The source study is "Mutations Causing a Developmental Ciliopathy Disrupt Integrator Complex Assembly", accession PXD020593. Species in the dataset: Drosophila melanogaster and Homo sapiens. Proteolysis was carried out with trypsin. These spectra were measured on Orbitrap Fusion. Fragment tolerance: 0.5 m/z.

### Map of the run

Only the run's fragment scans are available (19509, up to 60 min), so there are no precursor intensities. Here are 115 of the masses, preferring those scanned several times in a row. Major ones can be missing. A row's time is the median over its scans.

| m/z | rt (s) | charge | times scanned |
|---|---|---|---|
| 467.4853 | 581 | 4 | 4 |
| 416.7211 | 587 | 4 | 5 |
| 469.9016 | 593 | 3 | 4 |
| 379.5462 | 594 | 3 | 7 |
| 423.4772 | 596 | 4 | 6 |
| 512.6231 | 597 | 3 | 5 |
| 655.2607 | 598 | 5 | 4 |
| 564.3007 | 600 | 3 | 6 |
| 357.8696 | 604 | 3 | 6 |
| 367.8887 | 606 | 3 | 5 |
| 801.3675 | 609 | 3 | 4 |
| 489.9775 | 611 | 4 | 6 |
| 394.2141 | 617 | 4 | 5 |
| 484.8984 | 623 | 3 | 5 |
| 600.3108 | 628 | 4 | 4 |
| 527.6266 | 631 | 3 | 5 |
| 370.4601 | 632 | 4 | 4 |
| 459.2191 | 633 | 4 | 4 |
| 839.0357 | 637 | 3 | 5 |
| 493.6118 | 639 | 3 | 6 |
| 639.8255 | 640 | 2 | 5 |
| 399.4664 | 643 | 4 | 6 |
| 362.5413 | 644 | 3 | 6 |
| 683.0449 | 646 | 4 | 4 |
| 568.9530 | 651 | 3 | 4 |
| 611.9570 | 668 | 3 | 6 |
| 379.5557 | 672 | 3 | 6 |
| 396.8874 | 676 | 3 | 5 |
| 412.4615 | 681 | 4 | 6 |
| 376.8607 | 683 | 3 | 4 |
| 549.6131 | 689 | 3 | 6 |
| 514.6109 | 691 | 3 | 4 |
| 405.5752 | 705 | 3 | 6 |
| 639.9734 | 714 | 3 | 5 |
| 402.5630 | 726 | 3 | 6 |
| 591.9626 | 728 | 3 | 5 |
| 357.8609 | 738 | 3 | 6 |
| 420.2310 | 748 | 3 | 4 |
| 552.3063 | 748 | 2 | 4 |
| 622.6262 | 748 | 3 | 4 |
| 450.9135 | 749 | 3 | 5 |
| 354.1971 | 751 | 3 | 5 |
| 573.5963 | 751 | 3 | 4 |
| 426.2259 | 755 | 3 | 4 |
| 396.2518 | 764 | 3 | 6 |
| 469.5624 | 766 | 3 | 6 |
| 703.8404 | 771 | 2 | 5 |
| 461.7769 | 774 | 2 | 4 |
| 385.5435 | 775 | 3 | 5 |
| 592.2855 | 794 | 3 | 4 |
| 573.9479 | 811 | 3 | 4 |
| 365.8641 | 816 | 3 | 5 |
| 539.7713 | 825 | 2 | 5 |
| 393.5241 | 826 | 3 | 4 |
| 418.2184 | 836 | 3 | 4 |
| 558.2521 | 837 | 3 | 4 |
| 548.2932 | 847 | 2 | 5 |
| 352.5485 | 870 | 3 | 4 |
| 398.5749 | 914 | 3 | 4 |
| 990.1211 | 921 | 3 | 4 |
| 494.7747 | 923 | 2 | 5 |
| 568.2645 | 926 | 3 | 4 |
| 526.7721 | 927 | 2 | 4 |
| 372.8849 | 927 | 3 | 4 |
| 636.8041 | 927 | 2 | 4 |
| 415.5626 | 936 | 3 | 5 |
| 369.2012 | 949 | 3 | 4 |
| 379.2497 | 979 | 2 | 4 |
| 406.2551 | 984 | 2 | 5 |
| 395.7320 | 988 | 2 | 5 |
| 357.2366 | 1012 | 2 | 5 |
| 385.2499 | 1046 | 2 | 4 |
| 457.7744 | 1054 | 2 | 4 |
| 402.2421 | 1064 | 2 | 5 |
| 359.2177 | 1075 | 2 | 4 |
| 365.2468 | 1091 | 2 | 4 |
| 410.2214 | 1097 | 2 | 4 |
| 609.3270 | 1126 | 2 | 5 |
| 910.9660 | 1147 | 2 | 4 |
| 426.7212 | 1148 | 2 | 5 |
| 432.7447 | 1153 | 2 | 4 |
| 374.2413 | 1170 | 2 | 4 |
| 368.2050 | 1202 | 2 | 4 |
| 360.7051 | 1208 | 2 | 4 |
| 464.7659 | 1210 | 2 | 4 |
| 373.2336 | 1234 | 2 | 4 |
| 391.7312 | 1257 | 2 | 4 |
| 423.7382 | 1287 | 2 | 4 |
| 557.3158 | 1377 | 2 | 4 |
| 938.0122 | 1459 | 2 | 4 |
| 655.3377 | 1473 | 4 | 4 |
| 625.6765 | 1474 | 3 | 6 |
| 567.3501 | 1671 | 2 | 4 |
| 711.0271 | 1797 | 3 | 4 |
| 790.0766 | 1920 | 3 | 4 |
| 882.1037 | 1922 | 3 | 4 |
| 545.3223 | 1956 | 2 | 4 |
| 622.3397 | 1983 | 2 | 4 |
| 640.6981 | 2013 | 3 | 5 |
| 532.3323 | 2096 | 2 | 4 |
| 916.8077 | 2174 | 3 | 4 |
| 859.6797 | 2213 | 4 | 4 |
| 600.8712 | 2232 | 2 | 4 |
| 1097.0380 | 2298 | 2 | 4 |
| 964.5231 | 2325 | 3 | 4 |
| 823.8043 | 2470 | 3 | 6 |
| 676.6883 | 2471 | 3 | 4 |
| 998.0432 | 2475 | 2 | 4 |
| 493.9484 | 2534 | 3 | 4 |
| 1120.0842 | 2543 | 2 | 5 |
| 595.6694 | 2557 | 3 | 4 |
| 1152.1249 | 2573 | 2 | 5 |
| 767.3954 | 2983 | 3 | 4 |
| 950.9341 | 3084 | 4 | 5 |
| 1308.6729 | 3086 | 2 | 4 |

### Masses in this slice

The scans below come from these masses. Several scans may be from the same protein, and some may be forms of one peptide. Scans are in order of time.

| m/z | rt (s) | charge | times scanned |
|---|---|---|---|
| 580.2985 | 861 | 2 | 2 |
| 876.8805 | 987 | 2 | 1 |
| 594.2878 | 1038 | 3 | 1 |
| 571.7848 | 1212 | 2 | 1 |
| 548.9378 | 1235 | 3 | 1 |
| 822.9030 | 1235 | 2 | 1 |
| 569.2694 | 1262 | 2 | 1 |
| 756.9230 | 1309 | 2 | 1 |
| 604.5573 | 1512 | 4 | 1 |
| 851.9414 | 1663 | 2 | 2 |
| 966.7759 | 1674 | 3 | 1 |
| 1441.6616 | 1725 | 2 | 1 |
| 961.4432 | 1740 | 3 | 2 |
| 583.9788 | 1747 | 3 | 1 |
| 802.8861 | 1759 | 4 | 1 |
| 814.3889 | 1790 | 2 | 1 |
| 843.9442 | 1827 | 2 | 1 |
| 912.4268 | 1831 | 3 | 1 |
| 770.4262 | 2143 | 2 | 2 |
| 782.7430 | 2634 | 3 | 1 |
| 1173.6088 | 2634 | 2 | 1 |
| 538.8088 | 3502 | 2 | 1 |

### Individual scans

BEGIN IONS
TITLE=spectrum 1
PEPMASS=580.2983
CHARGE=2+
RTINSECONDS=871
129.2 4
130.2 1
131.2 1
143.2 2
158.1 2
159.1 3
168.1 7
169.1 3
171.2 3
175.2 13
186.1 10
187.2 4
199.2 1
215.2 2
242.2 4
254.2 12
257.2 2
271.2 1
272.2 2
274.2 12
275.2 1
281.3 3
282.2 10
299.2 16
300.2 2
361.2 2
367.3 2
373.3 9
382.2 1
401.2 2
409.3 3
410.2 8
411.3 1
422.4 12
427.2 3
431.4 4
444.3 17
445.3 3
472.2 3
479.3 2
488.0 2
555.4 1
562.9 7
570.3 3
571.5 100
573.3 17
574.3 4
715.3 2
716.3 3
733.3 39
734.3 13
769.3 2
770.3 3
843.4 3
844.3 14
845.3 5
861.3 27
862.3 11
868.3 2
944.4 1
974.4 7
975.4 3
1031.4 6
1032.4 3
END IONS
Likeliest peptide: QGIQC(+57.02)EAVVR (99%)
From: Integrator complex subunit 7 (defl, Q9VT41, Drosophila melanogaster)
Annotated peaks: 175.2 = y1; 274.2 = y2; 373.3 = y3; 444.3 = y4; 573.3 = y5; 733.3 = y6; 861.3 = y7; 431.4 = y7^2; 974.4 = y8; 1031.4 = y9; 186.1 = b2; 299.2 = b3; 257.2 = y2-17; 843.4 = y7-18; 844.3 = y7-17; 422.4 = y7-18^2; 168.1 = b2-18; 281.3 = b3-18; 282.2 = b3-17; 409.3 = b4-18; 410.2 = b4-17; 570.3 = b5-17; 770.3 = b7-17; 868.3 = b8-18; 571.5 = parent-18^2; 411.3 = b4-17 13C; 445.3 = y4 13C; 574.3 = y5 13C; 734.3 = y6 13C; 845.3 = y7-17 13C; 862.3 = y7 13C; 975.4 = y8 13C; 1032.4 = y9 13C

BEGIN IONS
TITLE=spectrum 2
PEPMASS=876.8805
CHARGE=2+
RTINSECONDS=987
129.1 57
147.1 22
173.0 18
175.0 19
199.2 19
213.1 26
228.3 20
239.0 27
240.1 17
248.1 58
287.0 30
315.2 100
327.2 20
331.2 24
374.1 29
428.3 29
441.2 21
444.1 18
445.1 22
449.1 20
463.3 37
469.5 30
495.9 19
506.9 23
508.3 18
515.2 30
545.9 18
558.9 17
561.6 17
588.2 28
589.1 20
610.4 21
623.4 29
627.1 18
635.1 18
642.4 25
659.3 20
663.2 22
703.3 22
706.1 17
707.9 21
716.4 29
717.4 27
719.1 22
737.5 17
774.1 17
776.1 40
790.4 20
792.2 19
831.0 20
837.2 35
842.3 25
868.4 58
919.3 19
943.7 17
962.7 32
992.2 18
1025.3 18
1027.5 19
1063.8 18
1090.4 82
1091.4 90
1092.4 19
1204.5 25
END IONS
Likeliest peptide: SC(+57.02)GSASLGDSDGAC(+57.02)LPAK (99%)
From: Bonus, isoform C (bon, A0A0B4KGE5, Drosophila melanogaster)
Annotated peaks: 147.1 = y1; 315.2 = y3; 428.3 = y4; 659.3 = y6; 716.4 = y7; 1090.4 = y11; 545.9 = y11^2; 248.1 = b2; 463.3 = b5; 663.2 = b7; 129.1 = y1-18; 287.0 = b3-18; 374.1 = b4-18; 445.1 = b5-18

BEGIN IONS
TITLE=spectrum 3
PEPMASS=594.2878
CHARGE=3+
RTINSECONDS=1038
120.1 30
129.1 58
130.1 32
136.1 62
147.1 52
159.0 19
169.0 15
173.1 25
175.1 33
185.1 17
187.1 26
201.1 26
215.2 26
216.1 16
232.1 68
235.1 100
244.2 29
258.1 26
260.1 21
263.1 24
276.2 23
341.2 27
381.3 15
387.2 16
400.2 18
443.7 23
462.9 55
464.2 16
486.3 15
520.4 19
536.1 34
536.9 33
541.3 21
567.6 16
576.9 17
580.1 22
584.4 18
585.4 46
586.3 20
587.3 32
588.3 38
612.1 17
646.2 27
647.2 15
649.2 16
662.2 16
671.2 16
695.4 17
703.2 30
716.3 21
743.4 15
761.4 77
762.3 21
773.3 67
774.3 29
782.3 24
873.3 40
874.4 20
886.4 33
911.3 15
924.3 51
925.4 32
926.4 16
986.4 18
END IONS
Likeliest peptide: C(+57.02)VYC(+57.02)AQLLGSNDRPK (99%)
From: Bonus, isoform C (bon, A0A0B4KGE5, Drosophila melanogaster)
Annotated peaks: 147.1 = y1; 244.2 = y2; 400.2 = y3; 258.1 = y4^2; 716.3 = y6; 773.3 = y7; 387.2 = y7^2; 886.4 = y8; 443.7 = y8^2; 761.4 = y13^2; 260.1 = b2; 782.3 = b6; 576.9 = b10^2; 129.1 = y1-18; 232.1 = a2; 588.3 = parent-18^3; 136.1 = Imm-Y; 774.3 = y7 13C

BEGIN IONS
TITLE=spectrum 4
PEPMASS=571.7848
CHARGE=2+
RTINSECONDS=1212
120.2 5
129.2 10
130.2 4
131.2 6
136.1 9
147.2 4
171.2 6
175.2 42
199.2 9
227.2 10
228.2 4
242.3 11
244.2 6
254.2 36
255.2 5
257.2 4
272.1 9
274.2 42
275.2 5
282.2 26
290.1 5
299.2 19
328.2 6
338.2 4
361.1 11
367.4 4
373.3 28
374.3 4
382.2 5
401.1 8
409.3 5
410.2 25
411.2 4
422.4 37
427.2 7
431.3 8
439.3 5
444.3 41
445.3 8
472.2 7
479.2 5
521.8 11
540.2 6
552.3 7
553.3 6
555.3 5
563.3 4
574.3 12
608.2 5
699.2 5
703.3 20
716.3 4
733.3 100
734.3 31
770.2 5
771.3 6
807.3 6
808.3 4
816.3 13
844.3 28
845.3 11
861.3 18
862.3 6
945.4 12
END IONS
Relative to scan 1, this peptide measures about 17.03 Da lighter. Recurring here: that scan's y1, y2, y3, y4, y6, y7 and y7^2. Moved by the same mass: that scan's b3 to 282.2.
Likeliest peptide: (-17.03)-QGIQC(+57.02)EAVVR (99%)
From: Integrator complex subunit 7 (defl, Q9VT41, Drosophila melanogaster)
Annotated peaks: 175.2 = y1; 274.2 = y2; 373.3 = y3; 444.3 = y4; 733.3 = y6; 367.4 = y6^2; 861.3 = y7; 431.3 = y7^2; 282.2 = b3; 410.2 = b4; 699.2 = b6; 770.2 = b7; 257.2 = y2-17; 427.2 = y4-17; 555.3 = y5-18; 716.3 = y6-17; 844.3 = y7-17; 422.4 = y7-18^2; 552.3 = b5-18; 254.2 = a3; 382.2 = a4; 374.3 = y3 13C; 411.2 = b4 13C; 445.3 = y4 13C; 734.3 = y6 13C; 845.3 = y7-17 13C; 862.3 = y7 13C

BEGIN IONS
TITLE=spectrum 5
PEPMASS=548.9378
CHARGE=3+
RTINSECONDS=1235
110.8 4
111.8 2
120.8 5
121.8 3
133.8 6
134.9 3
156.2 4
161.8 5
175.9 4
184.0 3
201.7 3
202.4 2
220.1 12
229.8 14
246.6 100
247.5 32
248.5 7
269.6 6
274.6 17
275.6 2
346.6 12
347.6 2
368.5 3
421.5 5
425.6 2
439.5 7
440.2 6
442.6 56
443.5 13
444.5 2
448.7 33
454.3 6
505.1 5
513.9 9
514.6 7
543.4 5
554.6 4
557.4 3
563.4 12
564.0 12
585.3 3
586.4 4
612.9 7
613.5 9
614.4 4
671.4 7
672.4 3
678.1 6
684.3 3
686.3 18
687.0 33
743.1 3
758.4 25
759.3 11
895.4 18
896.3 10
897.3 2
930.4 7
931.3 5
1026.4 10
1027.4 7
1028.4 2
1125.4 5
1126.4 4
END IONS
Likeliest peptide: C(+57.02)IFVVMHSNDPVAR (99%)
From: Integrator complex subunit 7 (defl, Q9VT41, Drosophila melanogaster)
Annotated peaks: 442.6 = y4; 557.4 = y5; 671.4 = y6; 758.4 = y7; 895.4 = y8; 448.7 = y8^2; 1026.4 = y9; 513.9 = y9^2; 563.4 = y10^2; 612.9 = y11^2; 686.3 = y12^2; 743.1 = y13^2; 443.5 = y4 13C; 672.4 = y6 13C; 759.3 = y7 13C; 896.3 = y8 13C; 1027.4 = y9 13C

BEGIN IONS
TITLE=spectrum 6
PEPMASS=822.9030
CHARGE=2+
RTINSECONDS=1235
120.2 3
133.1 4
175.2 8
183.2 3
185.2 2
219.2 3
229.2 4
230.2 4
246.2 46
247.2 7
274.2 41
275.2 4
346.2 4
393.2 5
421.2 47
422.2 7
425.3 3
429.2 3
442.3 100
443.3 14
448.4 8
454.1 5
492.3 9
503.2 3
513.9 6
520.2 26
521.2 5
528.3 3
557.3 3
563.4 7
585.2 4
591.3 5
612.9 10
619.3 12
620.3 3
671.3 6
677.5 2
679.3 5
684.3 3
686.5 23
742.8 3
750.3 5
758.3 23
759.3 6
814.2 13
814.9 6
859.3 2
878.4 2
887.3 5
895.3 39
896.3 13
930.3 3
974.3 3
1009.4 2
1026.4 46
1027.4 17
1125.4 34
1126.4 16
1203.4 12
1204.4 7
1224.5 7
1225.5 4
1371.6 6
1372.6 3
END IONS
The same neutral mass as scan 5, at another charge and at about the same time. Shared peaks include that scan's y8, y8^2, y9, y9^2, y10^2, y11^2, y12^2 and y13^2.
Likeliest peptide: C(+57.02)IFVVMHSNDPVAR (99%)
From: Integrator complex subunit 7 (defl, Q9VT41, Drosophila melanogaster)
Annotated peaks: 175.2 = y1; 442.3 = y4; 557.3 = y5; 671.3 = y6; 758.3 = y7; 895.3 = y8; 448.4 = y8^2; 1026.4 = y9; 513.9 = y9^2; 1125.4 = y10; 563.4 = y10^2; 1224.5 = y11; 612.9 = y11^2; 686.5 = y12^2; 742.8 = y13^2; 274.2 = b2; 421.2 = b3; 520.2 = b4; 619.3 = b5; 750.3 = b6; 887.3 = b7; 974.3 = b8; 1203.4 = b10; 229.2 = y2-17; 425.3 = y4-17; 878.4 = y8-17; 1009.4 = y9-17; 133.1 = a1; 393.2 = a3; 492.3 = a4; 591.3 = a5; 859.3 = a7; 246.2 = y2 or a2; 814.2 = parent-18^2; 120.2 = Imm-F; 422.2 = b3 13C; 443.3 = y4 13C; 521.2 = b4 13C; 620.3 = b5 13C; 759.3 = y7 13C; 896.3 = y8 13C; 1027.4 = y9 13C; 1126.4 = y10 13C; 1204.4 = b10 13C; 1225.5 = y11 13C

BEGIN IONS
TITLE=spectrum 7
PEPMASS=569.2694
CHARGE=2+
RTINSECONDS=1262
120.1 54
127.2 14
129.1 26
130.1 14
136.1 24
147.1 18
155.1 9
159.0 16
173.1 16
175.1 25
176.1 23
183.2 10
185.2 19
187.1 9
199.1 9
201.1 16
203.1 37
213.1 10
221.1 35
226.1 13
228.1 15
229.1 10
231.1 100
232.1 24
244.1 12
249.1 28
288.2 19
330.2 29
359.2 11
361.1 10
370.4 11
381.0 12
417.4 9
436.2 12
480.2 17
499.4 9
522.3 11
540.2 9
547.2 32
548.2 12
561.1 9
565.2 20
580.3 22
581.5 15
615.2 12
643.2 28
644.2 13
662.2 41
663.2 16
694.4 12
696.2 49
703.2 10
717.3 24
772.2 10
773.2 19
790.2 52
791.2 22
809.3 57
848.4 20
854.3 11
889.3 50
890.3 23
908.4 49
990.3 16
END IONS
Likeliest peptide: FTVQDWEGR (99%)
From: Cyclin-K (CycK, Q961D1, Drosophila melanogaster)
Annotated peaks: 175.1 = y1; 361.1 = y3; 547.2 = y4; 662.2 = y5; 790.2 = y6; 889.3 = y7; 990.3 = y8; 249.1 = b2; 773.2 = y6-17; 231.1 = b2-18; 330.2 = b3-18; 221.1 = a2; 159.0 = Imm-W; 548.2 = y4 13C; 663.2 = y5 13C; 791.2 = y6 13C; 890.3 = y7 13C

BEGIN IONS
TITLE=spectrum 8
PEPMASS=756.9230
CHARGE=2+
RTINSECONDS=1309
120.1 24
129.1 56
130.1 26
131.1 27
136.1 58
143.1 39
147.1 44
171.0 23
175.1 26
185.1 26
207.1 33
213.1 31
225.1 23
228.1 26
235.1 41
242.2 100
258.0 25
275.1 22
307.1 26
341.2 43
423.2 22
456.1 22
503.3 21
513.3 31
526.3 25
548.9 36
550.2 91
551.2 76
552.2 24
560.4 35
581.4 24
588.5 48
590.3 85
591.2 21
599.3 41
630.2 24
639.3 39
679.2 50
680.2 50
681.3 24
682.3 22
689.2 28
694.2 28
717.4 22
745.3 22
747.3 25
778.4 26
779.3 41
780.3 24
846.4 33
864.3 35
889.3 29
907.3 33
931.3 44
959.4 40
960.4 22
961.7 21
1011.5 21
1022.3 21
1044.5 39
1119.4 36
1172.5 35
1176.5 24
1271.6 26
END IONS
Likeliest peptide: IQVQLNQVSDLQK (99%)
From: Bonus, isoform C (bon, A0A0B4KGE5, Drosophila melanogaster)
Annotated peaks: 147.1 = y1; 275.1 = y2; 503.3 = y4; 590.3 = y5; 689.2 = y6; 931.3 = y8; 1044.5 = y9; 1172.5 = y10; 1271.6 = y11; 242.2 = b2; 341.2 = b3; 129.1 = y1-18; 258.0 = y2-17; 225.1 = b2-17; 591.2 = y5 13C

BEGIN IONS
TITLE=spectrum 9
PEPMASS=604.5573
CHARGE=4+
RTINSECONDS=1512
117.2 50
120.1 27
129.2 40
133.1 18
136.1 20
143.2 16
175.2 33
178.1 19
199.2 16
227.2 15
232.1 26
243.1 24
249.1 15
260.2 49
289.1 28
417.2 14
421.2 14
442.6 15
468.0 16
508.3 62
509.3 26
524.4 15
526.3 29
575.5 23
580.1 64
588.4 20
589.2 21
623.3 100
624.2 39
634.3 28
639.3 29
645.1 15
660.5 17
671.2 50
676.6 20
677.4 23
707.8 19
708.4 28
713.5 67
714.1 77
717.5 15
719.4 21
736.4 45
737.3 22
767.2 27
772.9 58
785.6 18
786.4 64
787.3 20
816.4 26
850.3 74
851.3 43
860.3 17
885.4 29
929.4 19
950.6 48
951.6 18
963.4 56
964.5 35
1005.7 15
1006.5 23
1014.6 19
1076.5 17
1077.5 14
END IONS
Likeliest peptide: VC(+57.02)QQSENHLDKILNIDSFVR (99%)
From: Integrator complex subunit 7 (defl, Q9VT41, Drosophila melanogaster)
Annotated peaks: 175.2 = y1; 421.2 = y3; 508.3 = y4; 623.3 = y5; 736.4 = y6; 850.3 = y7; 963.4 = y8; 1076.5 = y9; 660.5 = y11^2; 785.6 = y13^2; 950.6 = y16^2; 634.3 = y16^3; 1014.6 = y17^2; 772.9 = y19^3; 260.2 = b2; 232.1 = a2; 719.4 = y6-17 or y18^3; 120.1 = Imm-F; 509.3 = y4 13C; 624.2 = y5 13C; 737.3 = y6 13C; 851.3 = y7 13C; 964.5 = y8 13C; 1077.5 = y9 13C

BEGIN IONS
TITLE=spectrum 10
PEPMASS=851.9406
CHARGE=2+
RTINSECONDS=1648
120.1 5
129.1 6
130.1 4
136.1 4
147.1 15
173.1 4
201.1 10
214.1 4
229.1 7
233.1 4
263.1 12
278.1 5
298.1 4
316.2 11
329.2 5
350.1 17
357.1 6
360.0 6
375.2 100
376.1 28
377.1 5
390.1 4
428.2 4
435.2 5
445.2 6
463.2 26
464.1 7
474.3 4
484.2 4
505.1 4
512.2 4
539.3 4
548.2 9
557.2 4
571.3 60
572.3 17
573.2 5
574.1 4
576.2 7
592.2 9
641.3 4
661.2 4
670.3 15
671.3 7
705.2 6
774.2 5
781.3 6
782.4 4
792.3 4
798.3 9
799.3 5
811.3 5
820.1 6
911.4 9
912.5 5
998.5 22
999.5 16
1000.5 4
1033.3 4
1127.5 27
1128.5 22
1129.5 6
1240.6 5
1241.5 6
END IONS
Likeliest peptide: ISDM(+15.99)IESLQVPVPMK (99%)
From: Integrator complex subunit 7 (defl, Q9VT41, Drosophila melanogaster)
Annotated peaks: 147.1 = y1; 278.1 = y2; 375.2 = y3; 474.3 = y4; 571.3 = y5; 670.3 = y6; 798.3 = y7; 911.4 = y8; 998.5 = y9; 1127.5 = y10; 1240.6 = y11; 201.1 = b2; 316.2 = b3; 463.2 = b4; 576.2 = b5; 705.2 = b6; 792.3 = b7; 1033.3 = b9; 129.1 = y1-18; 357.1 = y3-18; 781.3 = y7-17; 298.1 = b3-18; 445.2 = b4-18; 774.2 = b7-18; 173.1 = a2; 435.2 = a4; 548.2 = a5; 376.1 = y3 13C; 464.1 = b4 13C; 572.3 = y5 13C; 671.3 = y6 13C; 782.4 = y7-17 13C; 799.3 = y7 13C; 912.5 = y8 13C; 999.5 = y9 13C; 1128.5 = y10 13C

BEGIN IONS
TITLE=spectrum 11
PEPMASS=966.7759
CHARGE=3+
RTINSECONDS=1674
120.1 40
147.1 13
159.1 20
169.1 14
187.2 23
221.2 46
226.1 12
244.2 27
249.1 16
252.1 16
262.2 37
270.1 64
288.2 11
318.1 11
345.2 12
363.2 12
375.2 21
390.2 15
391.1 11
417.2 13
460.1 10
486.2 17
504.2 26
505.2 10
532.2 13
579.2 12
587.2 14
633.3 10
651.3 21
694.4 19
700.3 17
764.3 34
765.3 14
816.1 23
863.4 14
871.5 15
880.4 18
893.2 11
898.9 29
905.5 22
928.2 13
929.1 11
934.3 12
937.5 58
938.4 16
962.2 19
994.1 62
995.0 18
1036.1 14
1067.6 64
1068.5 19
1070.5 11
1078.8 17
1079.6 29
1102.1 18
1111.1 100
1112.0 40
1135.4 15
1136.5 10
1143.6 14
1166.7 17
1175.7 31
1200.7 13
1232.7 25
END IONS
Likeliest peptide: VSTFNESFLNENEHDSNAVLM(+15.99)ELDK (99%)
From: Integrator complex subunit 7 (defl, Q9VT41, Drosophila melanogaster)
Annotated peaks: 147.1 = y1; 262.2 = y2; 375.2 = y3; 504.2 = y4; 651.3 = y5; 764.3 = y6; 863.4 = y7; 1135.4 = y10; 694.4 = y12^2; 880.4 = y15^2; 937.5 = y16^2; 994.1 = y17^2; 1067.6 = y18^2; 1111.1 = y19^2; 1175.7 = y20^2; 1232.7 = y21^2; 187.2 = b2; 288.2 = b3; 486.2 = y4-18; 633.3 = y5-18; 1102.1 = y19-18^2; 169.1 = b2-18; 270.1 = b3-18; 417.2 = b4-18; 532.2 = b5-17; 159.1 = a2; 120.1 = Imm-F; 505.2 = y4 13C; 1136.5 = y10 13C

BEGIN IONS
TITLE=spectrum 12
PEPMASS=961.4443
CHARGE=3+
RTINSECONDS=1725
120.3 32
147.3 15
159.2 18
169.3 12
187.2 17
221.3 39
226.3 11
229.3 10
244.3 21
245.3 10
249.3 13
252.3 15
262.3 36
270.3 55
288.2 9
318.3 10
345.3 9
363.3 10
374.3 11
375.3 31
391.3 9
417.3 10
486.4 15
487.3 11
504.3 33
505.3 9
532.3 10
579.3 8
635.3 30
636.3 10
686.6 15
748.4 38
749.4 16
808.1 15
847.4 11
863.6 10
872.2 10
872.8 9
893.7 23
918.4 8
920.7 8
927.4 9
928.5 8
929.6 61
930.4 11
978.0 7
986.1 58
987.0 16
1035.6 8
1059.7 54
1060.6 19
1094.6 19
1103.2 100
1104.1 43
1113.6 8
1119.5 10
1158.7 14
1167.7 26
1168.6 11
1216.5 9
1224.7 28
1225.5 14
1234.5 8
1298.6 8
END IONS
Relative to scan 11, this peptide measures about 15.99 Da lighter. The peaks in common include scan 11's b2, b3, y1, y2, y3 and y4. Moved by the same mass, divided by the ion's charge: scan 11's y5 to 635.3, y6 to 748.4, y7 to 847.4, y10 to 1119.5, y12^2 to 686.6.
Likeliest peptide: VSTFNESFLNENEHDSNAVLMELDK (99%)
From: Integrator complex subunit 7 (defl, Q9VT41, Drosophila melanogaster)
Annotated peaks: 147.3 = y1; 262.3 = y2; 375.3 = y3; 504.3 = y4; 635.3 = y5; 318.3 = y5^2; 748.4 = y6; 847.4 = y7; 918.4 = y8; 1119.5 = y10; 1234.5 = y11; 686.6 = y12^2; 808.1 = y14^2; 929.6 = y16^2; 986.1 = y17^2; 1059.7 = y18^2; 1103.2 = y19^2; 1167.7 = y20^2; 1224.7 = y21^2; 187.2 = b2; 288.2 = b3; 486.4 = y4-18; 863.6 = y15-18^2; 920.7 = y16-18^2; 1158.7 = y20-18^2; 169.3 = b2-18; 270.3 = b3-18; 417.3 = b4-18; 532.3 = b5-17; 159.2 = a2; 120.3 = Imm-F; 505.3 = y4 13C; 636.3 = y5 13C; 749.4 = y6 13C

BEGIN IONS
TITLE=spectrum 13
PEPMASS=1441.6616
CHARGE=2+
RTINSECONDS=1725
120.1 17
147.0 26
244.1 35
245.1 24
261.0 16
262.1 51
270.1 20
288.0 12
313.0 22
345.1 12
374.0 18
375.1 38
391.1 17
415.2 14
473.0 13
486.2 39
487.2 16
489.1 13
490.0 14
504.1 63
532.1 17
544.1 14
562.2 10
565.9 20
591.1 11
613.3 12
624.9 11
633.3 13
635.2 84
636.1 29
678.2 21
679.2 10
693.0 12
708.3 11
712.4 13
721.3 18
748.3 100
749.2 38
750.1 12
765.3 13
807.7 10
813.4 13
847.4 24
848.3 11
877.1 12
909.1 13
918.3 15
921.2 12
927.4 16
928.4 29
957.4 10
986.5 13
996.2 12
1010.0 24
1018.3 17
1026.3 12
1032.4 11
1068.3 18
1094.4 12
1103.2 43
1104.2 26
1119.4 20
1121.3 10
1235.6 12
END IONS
Same neutral mass as scan 12, at another charge and at about the same time. The peaks in common include that scan's y3, y4, y5, y6, y7, y8, y10 and y19^2.
Likeliest peptide: VSTFNESFLNENEHDSNAVLMELDK (99%)
From: Integrator complex subunit 7 (defl, Q9VT41, Drosophila melanogaster)
Annotated peaks: 147.0 = y1; 262.1 = y2; 375.1 = y3; 504.1 = y4; 635.2 = y5; 748.3 = y6; 847.4 = y7; 918.3 = y8; 1032.4 = y9; 1119.4 = y10; 1103.2 = y19^2; 288.0 = b3; 678.2 = b6; 765.3 = b7; 244.1 = y2-18; 270.1 = b3-18; 120.1 = Imm-F; 636.1 = y5 13C; 679.2 = b6 13C; 749.2 = y6 13C; 848.3 = y7 13C

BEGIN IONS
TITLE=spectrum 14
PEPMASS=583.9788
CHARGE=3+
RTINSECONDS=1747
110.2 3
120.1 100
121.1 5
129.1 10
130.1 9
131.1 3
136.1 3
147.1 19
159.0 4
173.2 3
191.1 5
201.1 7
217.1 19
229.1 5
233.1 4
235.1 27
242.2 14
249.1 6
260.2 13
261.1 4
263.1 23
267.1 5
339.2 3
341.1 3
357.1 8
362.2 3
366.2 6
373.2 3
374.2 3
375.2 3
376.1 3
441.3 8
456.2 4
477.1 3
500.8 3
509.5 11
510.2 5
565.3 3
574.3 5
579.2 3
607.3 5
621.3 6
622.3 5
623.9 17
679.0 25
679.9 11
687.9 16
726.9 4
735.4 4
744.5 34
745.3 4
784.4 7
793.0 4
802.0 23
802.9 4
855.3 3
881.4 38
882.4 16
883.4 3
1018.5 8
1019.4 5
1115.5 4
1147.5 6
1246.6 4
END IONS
Likeliest peptide: FDLQVEHPYTFLLK (99%)
From: Cyclin-K (CycK, Q961D1, Drosophila melanogaster)
Annotated peaks: 147.1 = y1; 260.2 = y2; 373.2 = y3; 621.3 = y5; 784.4 = y6; 881.4 = y7; 441.3 = y7^2; 1018.5 = y8; 509.5 = y8^2; 1147.5 = y9; 574.3 = y9^2; 1246.6 = y10; 623.9 = y10^2; 687.9 = y11^2; 744.5 = y12^2; 802.0 = y13^2; 263.1 = b2; 376.1 = b3; 129.1 = y1-18; 242.2 = y2-18; 679.0 = y11-18^2; 735.4 = y12-18^2; 235.1 = a2; 120.1 = Imm-F; 136.1 = Imm-Y; 882.4 = y7 13C; 1019.4 = y8 13C

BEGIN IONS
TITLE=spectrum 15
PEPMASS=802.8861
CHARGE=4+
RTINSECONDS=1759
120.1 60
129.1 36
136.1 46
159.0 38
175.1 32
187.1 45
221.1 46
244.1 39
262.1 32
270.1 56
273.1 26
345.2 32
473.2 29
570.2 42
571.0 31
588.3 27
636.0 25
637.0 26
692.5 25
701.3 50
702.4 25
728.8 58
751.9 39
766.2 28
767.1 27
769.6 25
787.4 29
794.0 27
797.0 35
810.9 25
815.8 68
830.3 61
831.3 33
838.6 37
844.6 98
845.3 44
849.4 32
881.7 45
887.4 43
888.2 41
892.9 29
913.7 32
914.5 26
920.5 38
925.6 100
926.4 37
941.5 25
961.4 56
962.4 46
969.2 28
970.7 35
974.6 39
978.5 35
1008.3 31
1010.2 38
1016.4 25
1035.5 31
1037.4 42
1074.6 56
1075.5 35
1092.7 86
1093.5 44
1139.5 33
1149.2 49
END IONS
Relative to scan 12, this peptide measures about 326.20 Da heavier. Shared peaks include that scan's b2. Shifted by that mass: that scan's y1 to 473.2 (y4 here), y2 to 588.3 (y5 here), y3 to 701.3 (y6 here), y4 to 830.3 (y7 here), y5 to 961.4 (y8 here).
Likeliest peptide: VSTFNESFLNENEHDSNAVLMELDKGLR (99%)
From: Integrator complex subunit 7 (defl, Q9VT41, Drosophila melanogaster)
Annotated peaks: 175.1 = y1; 345.2 = y3; 473.2 = y4; 588.3 = y5; 701.3 = y6; 830.3 = y7; 961.4 = y8; 1074.6 = y9; 849.4 = y15^2; 1035.5 = y18^2; 1092.7 = y19^2; 728.8 = y19^3; 1149.2 = y20^2; 844.6 = y22^3; 887.4 = y23^3; 1037.4 = y27^3; 187.1 = b2; 1139.5 = b10; 270.1 = y2-18; 159.0 = a2; 925.6 = y24^3 or b16^2; 120.1 = Imm-F; 702.4 = y6 13C; 831.3 = y7 13C; 1075.5 = y9 13C

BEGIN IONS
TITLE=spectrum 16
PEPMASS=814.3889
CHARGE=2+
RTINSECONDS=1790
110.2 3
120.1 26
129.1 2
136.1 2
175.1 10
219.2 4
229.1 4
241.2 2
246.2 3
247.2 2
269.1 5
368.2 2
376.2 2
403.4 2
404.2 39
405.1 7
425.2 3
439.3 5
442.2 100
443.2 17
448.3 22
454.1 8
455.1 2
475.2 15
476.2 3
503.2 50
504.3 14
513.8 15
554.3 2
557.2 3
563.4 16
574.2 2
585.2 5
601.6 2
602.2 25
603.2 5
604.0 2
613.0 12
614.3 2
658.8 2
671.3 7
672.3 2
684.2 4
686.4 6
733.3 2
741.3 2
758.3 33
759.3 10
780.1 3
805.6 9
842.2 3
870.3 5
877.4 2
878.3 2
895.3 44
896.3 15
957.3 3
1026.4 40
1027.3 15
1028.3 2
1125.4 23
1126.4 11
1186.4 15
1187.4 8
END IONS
Relative to scan 6, the neutral mass is about 17.03 Da lighter. Recurring here: that scan's y8, y8^2, y9, y9^2, y10, y10^2, y11^2 and y12^2. Moved by the same mass: scan 6's b3 to 404.2, b4 to 503.2, b5 to 602.2, b6 to 733.3, b7 to 870.3.
Likeliest peptide: C(+39.99)IFVVMHSNDPVAR (75%)
From: Integrator complex subunit 7 (defl, Q9VT41, Drosophila melanogaster), if the peptide is right
Annotated peaks: 175.1 = y1; 246.2 = y2; 442.2 = y4; 557.2 = y5; 671.3 = y6; 758.3 = y7; 895.3 = y8; 448.3 = y8^2; 1026.4 = y9; 513.8 = y9^2; 1125.4 = y10; 563.4 = y10^2; 613.0 = y11^2; 686.4 = y12^2; 404.2 = b3; 503.2 = b4; 602.2 = b5; 733.3 = b6; 870.3 = b7; 957.3 = b8; 1186.4 = b10; 425.2 = y4-17; 741.3 = y7-17; 877.4 = y8-18; 376.2 = a3; 475.2 = a4; 574.2 = a5; 842.2 = a7; 805.6 = parent-18^2; 120.1 = Imm-F; 405.1 = b3 13C; 443.2 = y4 13C; 504.3 = b4 13C; 603.2 = b5 13C; 672.3 = y6 13C; 759.3 = y7 13C; 896.3 = y8 13C; 1027.3 = y9 13C; 1126.4 = y10 13C; 1187.4 = b10 13C

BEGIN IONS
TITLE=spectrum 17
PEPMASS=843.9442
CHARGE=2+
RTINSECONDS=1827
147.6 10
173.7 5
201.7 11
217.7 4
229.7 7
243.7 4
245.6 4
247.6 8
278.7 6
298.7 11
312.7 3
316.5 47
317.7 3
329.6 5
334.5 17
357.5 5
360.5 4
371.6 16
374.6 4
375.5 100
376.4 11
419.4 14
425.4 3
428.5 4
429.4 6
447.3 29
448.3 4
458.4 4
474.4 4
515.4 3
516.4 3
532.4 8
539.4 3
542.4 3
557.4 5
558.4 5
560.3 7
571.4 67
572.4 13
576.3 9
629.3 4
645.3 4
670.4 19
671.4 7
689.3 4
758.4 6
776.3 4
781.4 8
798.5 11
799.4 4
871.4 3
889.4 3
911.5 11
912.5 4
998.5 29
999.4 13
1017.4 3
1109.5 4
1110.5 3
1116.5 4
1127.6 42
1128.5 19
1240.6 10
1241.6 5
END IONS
Relative to scan 10, the neutral mass is about 15.99 Da lighter. Shared peaks include scan 10's y4, y5, y6, y7, y8, y9, y10 and y11. Moved by the same mass: scan 10's b4 to 447.3, b5 to 560.3, b6 to 689.3, b7 to 776.3, b9 to 1017.4.
Likeliest peptide: ISDMIESLQVPVPMK (99%)
From: Integrator complex subunit 7 (defl, Q9VT41, Drosophila melanogaster)
Annotated peaks: 375.5 = y3; 474.4 = y4; 571.4 = y5; 670.4 = y6; 798.5 = y7; 911.5 = y8; 998.5 = y9; 1127.6 = y10; 1240.6 = y11; 316.5 = b3; 447.3 = b4; 560.3 = b5; 689.3 = b6; 776.3 = b7; 889.4 = b8; 1017.4 = b9; 1116.5 = b10; 781.4 = y7-17; 1109.5 = y10-18; 542.4 = b5-18; 758.4 = b7-18; 871.4 = b8-18; 532.4 = a5; 376.4 = y3 13C; 448.3 = b4 13C; 572.4 = y5 13C; 799.4 = y7 13C; 912.5 = y8 13C; 1128.5 = y10 13C; 1241.6 = y11 13C

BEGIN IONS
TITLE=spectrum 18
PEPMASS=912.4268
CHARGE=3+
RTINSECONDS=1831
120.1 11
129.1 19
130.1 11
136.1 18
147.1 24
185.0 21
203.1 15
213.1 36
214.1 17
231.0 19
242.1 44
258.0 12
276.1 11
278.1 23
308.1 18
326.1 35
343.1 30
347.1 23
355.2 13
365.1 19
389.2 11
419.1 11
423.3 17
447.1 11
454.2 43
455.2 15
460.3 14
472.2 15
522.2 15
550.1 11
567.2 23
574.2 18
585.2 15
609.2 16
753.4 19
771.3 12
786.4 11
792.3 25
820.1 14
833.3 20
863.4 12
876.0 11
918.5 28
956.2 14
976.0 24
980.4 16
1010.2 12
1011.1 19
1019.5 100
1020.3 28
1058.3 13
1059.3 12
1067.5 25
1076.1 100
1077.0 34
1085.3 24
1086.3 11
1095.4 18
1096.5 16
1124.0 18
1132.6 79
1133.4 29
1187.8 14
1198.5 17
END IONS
Likeliest peptide: ETLQLLSDNTDHC(+57.02)IDFMQNALEK (99%)
From: Bonus, isoform C (bon, A0A0B4KGE5, Drosophila melanogaster)
Annotated peaks: 147.1 = y1; 276.1 = y2; 389.2 = y3; 460.3 = y4; 574.2 = y5; 833.3 = y7; 980.4 = y8; 1095.4 = y9; 753.4 = y12^2; 918.5 = y15^2; 976.0 = y16^2; 1019.5 = y17^2; 1076.1 = y18^2; 1132.6 = y19^2; 231.0 = b2; 472.2 = b4; 585.2 = b5; 129.1 = y1-18; 213.1 = b2-18; 326.1 = b3-18; 454.2 = b4-18; 567.2 = b5-18; 203.1 = a2; 120.1 = Imm-F; 455.2 = b4-18 13C

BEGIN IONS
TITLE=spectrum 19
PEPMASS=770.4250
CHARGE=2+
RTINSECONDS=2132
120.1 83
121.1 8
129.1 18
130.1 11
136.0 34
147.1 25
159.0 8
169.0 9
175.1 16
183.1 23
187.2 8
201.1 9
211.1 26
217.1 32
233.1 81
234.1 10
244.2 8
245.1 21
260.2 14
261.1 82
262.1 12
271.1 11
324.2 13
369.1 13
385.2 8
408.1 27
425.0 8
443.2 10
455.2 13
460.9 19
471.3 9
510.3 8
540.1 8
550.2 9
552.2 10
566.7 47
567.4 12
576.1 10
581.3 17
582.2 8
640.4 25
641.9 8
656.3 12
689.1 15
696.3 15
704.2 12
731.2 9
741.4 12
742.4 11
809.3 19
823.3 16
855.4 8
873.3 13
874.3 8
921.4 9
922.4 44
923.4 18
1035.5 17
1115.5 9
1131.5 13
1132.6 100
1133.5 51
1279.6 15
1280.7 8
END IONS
Likeliest peptide: YPFPILIN(+0.98)SSFIK (98%)
From: Integrator complex subunit 7 (defl, Q9VT41, Drosophila melanogaster)
Annotated peaks: 147.1 = y1; 260.2 = y2; 581.3 = y5; 696.3 = y6; 809.3 = y7; 922.4 = y8; 1035.5 = y9; 1132.6 = y10; 566.7 = y10^2; 1279.6 = y11; 640.4 = y11^2; 689.1 = y12^2; 261.1 = b2; 408.1 = b3; 731.2 = b6; 129.1 = y1-18; 1115.5 = b10-18; 233.1 = a2; 120.1 = Imm-F; 582.2 = y5 13C; 923.4 = y8 13C

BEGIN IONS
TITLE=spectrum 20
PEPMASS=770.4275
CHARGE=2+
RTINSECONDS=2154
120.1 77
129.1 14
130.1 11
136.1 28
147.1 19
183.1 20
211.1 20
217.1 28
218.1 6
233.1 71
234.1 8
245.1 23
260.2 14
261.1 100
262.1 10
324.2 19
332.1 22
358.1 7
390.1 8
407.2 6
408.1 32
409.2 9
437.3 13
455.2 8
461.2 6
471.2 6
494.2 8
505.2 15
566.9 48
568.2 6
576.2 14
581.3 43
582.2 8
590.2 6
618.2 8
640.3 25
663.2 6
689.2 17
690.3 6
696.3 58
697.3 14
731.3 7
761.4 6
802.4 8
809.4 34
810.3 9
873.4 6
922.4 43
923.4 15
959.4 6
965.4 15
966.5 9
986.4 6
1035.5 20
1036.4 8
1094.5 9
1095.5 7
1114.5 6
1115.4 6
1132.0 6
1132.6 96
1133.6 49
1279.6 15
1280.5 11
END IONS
The same precursor as scan 19 and at about the same time. Recurring here: that scan's y6, y7, y8, y9, y10, y10^2, y11 and y11^2.
Likeliest peptide: YPFPILIN(+0.98)SSFIK (99%)
From: Integrator complex subunit 7 (defl, Q9VT41, Drosophila melanogaster)
Annotated peaks: 147.1 = y1; 260.2 = y2; 407.2 = y3; 494.2 = y4; 581.3 = y5; 696.3 = y6; 809.4 = y7; 922.4 = y8; 1035.5 = y9; 1132.6 = y10; 566.9 = y10^2; 1279.6 = y11; 640.3 = y11^2; 261.1 = b2; 408.1 = b3; 505.2 = b4; 618.2 = b5; 731.3 = b6; 959.4 = b8; 129.1 = y1-18; 1114.5 = y10-18; 233.1 = a2; 590.2 = a5; 761.4 = parent-18^2; 120.1 = Imm-F; 409.2 = b3 13C; 582.2 = y5 13C; 697.3 = y6 13C; 810.3 = y7 13C; 923.4 = y8 13C; 1036.4 = y9 13C

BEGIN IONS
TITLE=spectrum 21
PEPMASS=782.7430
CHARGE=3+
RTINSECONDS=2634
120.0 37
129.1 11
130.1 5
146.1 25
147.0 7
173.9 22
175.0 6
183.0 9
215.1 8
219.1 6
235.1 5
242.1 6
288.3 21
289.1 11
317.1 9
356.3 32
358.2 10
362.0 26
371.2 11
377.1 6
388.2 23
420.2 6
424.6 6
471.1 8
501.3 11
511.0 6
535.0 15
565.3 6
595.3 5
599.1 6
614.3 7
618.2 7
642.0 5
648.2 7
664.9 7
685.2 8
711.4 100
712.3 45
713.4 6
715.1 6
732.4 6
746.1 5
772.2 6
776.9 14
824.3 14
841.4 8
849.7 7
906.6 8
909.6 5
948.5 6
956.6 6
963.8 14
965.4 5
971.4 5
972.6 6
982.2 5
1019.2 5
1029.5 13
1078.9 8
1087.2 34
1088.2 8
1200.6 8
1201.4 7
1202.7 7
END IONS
Likeliest peptide: (+42.01)-MDMDLEQLKNDFLPLIAGIK (99%)
From: Bonus, isoform C (bon, A0A0B4KGE5, Drosophila melanogaster)
Annotated peaks: 317.1 = y3; 388.2 = y4; 501.3 = y5; 614.3 = y6; 711.4 = y7; 356.3 = y7^2; 824.3 = y8; 1200.6 = y11; 664.9 = y12^2; 906.6 = y16^2; 963.8 = y17^2; 1029.5 = y18^2; 1087.2 = y19^2; 173.9 = b1; 420.2 = b3; 535.0 = b4; 648.2 = b5; 242.1 = y2-18; 371.2 = y4-17; 146.1 = a1; 841.4 = y15-17^2 or y15-18^2; 120.0 = Imm-F; 712.3 = y7 13C; 1201.4 = y11 13C

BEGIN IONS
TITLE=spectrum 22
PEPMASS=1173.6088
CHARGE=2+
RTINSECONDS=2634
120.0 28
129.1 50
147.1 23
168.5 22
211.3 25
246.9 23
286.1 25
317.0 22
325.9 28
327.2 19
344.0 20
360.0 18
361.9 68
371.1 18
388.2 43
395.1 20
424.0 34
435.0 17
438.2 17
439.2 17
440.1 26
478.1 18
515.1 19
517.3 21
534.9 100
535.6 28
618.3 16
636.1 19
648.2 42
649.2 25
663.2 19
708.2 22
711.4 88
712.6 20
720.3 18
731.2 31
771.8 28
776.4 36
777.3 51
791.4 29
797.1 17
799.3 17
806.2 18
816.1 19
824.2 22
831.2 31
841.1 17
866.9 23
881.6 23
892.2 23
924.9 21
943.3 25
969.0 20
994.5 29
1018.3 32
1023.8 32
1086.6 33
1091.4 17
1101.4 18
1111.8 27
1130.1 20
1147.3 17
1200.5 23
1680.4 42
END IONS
Same neutral mass as scan 21, in a different charge state and at about the same time. Recurring here: that scan's b5, y3, y4 and y7.
Likeliest peptide: (+42.01)-MDMDLEQLKNDFLPLIAGIK (99%)
From: Bonus, isoform C (bon, A0A0B4KGE5, Drosophila melanogaster)
Annotated peaks: 147.1 = y1; 317.0 = y3; 388.2 = y4; 711.4 = y7; 1086.6 = y10; 648.2 = b5; 777.3 = b6; 1018.3 = b8; 866.9 = b14^2; 129.1 = y1-18; 776.4 = y14-18^2; 841.1 = y15-18^2; 534.9 = b4 or y10-18^2; 120.0 = Imm-F; 712.6 = y7 13C

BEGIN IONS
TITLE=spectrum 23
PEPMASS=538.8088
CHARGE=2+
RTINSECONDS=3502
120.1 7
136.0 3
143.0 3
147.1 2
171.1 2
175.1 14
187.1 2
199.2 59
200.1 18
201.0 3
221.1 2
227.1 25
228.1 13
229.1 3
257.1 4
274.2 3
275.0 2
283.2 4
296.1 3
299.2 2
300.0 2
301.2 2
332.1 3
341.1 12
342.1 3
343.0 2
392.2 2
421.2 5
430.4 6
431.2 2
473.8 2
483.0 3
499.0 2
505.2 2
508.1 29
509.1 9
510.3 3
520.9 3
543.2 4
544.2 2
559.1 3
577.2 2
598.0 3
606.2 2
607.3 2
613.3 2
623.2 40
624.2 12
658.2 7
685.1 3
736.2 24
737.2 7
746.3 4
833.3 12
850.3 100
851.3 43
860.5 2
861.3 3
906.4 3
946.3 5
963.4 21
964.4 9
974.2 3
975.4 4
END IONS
Against scan 9, this peptide measures about 1338.60 Da lighter. Shared peaks include that scan's y1, y3, y4, y5, y6, y7 and y8.
Likeliest peptide: ILNIDSFVR (99%)
From: Integrator complex subunit 7 (defl, Q9VT41, Drosophila melanogaster)
Annotated peaks: 175.1 = y1; 274.2 = y2; 421.2 = y3; 508.1 = y4; 623.2 = y5; 736.2 = y6; 850.3 = y7; 963.4 = y8; 227.1 = b2; 341.1 = b3; 257.1 = y2-17; 606.2 = y5-17; 833.3 = y7-17; 199.2 = a2; 120.1 = Imm-F; 509.1 = y4 13C; 624.2 = y5 13C; 737.2 = y6 13C; 851.3 = y7 13C; 964.4 = y8 13C

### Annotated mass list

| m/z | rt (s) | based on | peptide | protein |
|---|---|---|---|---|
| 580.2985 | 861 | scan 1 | QGIQC(+57.02)EAVVR | defl |
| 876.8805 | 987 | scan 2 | SC(+57.02)GSASLGDSDGAC(+57.02)LPAK | bon |
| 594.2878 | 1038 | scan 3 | C(+57.02)VYC(+57.02)AQLLGSNDRPK | bon |
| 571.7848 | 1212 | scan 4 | (-17.03)-QGIQC(+57.02)EAVVR | defl |
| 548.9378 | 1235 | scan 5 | C(+57.02)IFVVMHSNDPVAR | defl |
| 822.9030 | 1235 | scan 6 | C(+57.02)IFVVMHSNDPVAR | defl |
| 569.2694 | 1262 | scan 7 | FTVQDWEGR | CycK |
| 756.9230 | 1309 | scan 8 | IQVQLNQVSDLQK | bon |
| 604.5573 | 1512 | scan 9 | VC(+57.02)QQSENHLDKILNIDSFVR | defl |
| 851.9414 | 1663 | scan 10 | ISDM(+15.99)IESLQVPVPMK | defl |
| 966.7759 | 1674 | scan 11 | VSTFNESFLNENEHDSNAVLM(+15.99)ELDK | defl |
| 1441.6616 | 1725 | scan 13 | VSTFNESFLNENEHDSNAVLMELDK | defl |
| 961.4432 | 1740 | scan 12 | VSTFNESFLNENEHDSNAVLMELDK | defl |
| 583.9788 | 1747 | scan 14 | FDLQVEHPYTFLLK | CycK |
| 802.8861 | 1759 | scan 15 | VSTFNESFLNENEHDSNAVLMELDKGLR | defl |
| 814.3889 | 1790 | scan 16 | C(+39.99)IFVVMHSNDPVAR (uncertain) | defl, if the peptide is right |
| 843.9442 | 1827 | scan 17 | ISDMIESLQVPVPMK | defl |
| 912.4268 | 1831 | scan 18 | ETLQLLSDNTDHC(+57.02)IDFMQNALEK | bon |
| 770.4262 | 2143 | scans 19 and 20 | YPFPILIN(+0.98)SSFIK | defl |
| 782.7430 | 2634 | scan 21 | (+42.01)-MDMDLEQLKNDFLPLIAGIK | bon |
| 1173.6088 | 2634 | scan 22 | (+42.01)-MDMDLEQLKNDFLPLIAGIK | bon |
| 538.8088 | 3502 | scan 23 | ILNIDSFVR | defl |

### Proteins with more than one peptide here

- Scans 1, 4, 5, 6, 9, 10, 11, 12, 13, 15, 17, 19, 20 and 23: 8 peptides of Integrator complex subunit 7 (defl, Q9VT41, Drosophila melanogaster). These scans cover residues 9-36, 40-49, 57-69, 88-121 and 182-196 of its 1001 residues. Scan 16 may belong here too.
- Scans 2, 3, 8, 18, 21 and 22: 5 peptides of Bonus, isoform C (bon, A0A0B4KGE5, Drosophila melanogaster). These scans cover residues 1-20, 83-97, 364-386, 422-434 and 1108-1125 of its 1207 residues.
- Scans 7 and 14: 2 peptides of Cyclin-K (CycK, Q961D1, Drosophila melanogaster). These scans cover residues 133-146 and 200-208 of its 400 residues.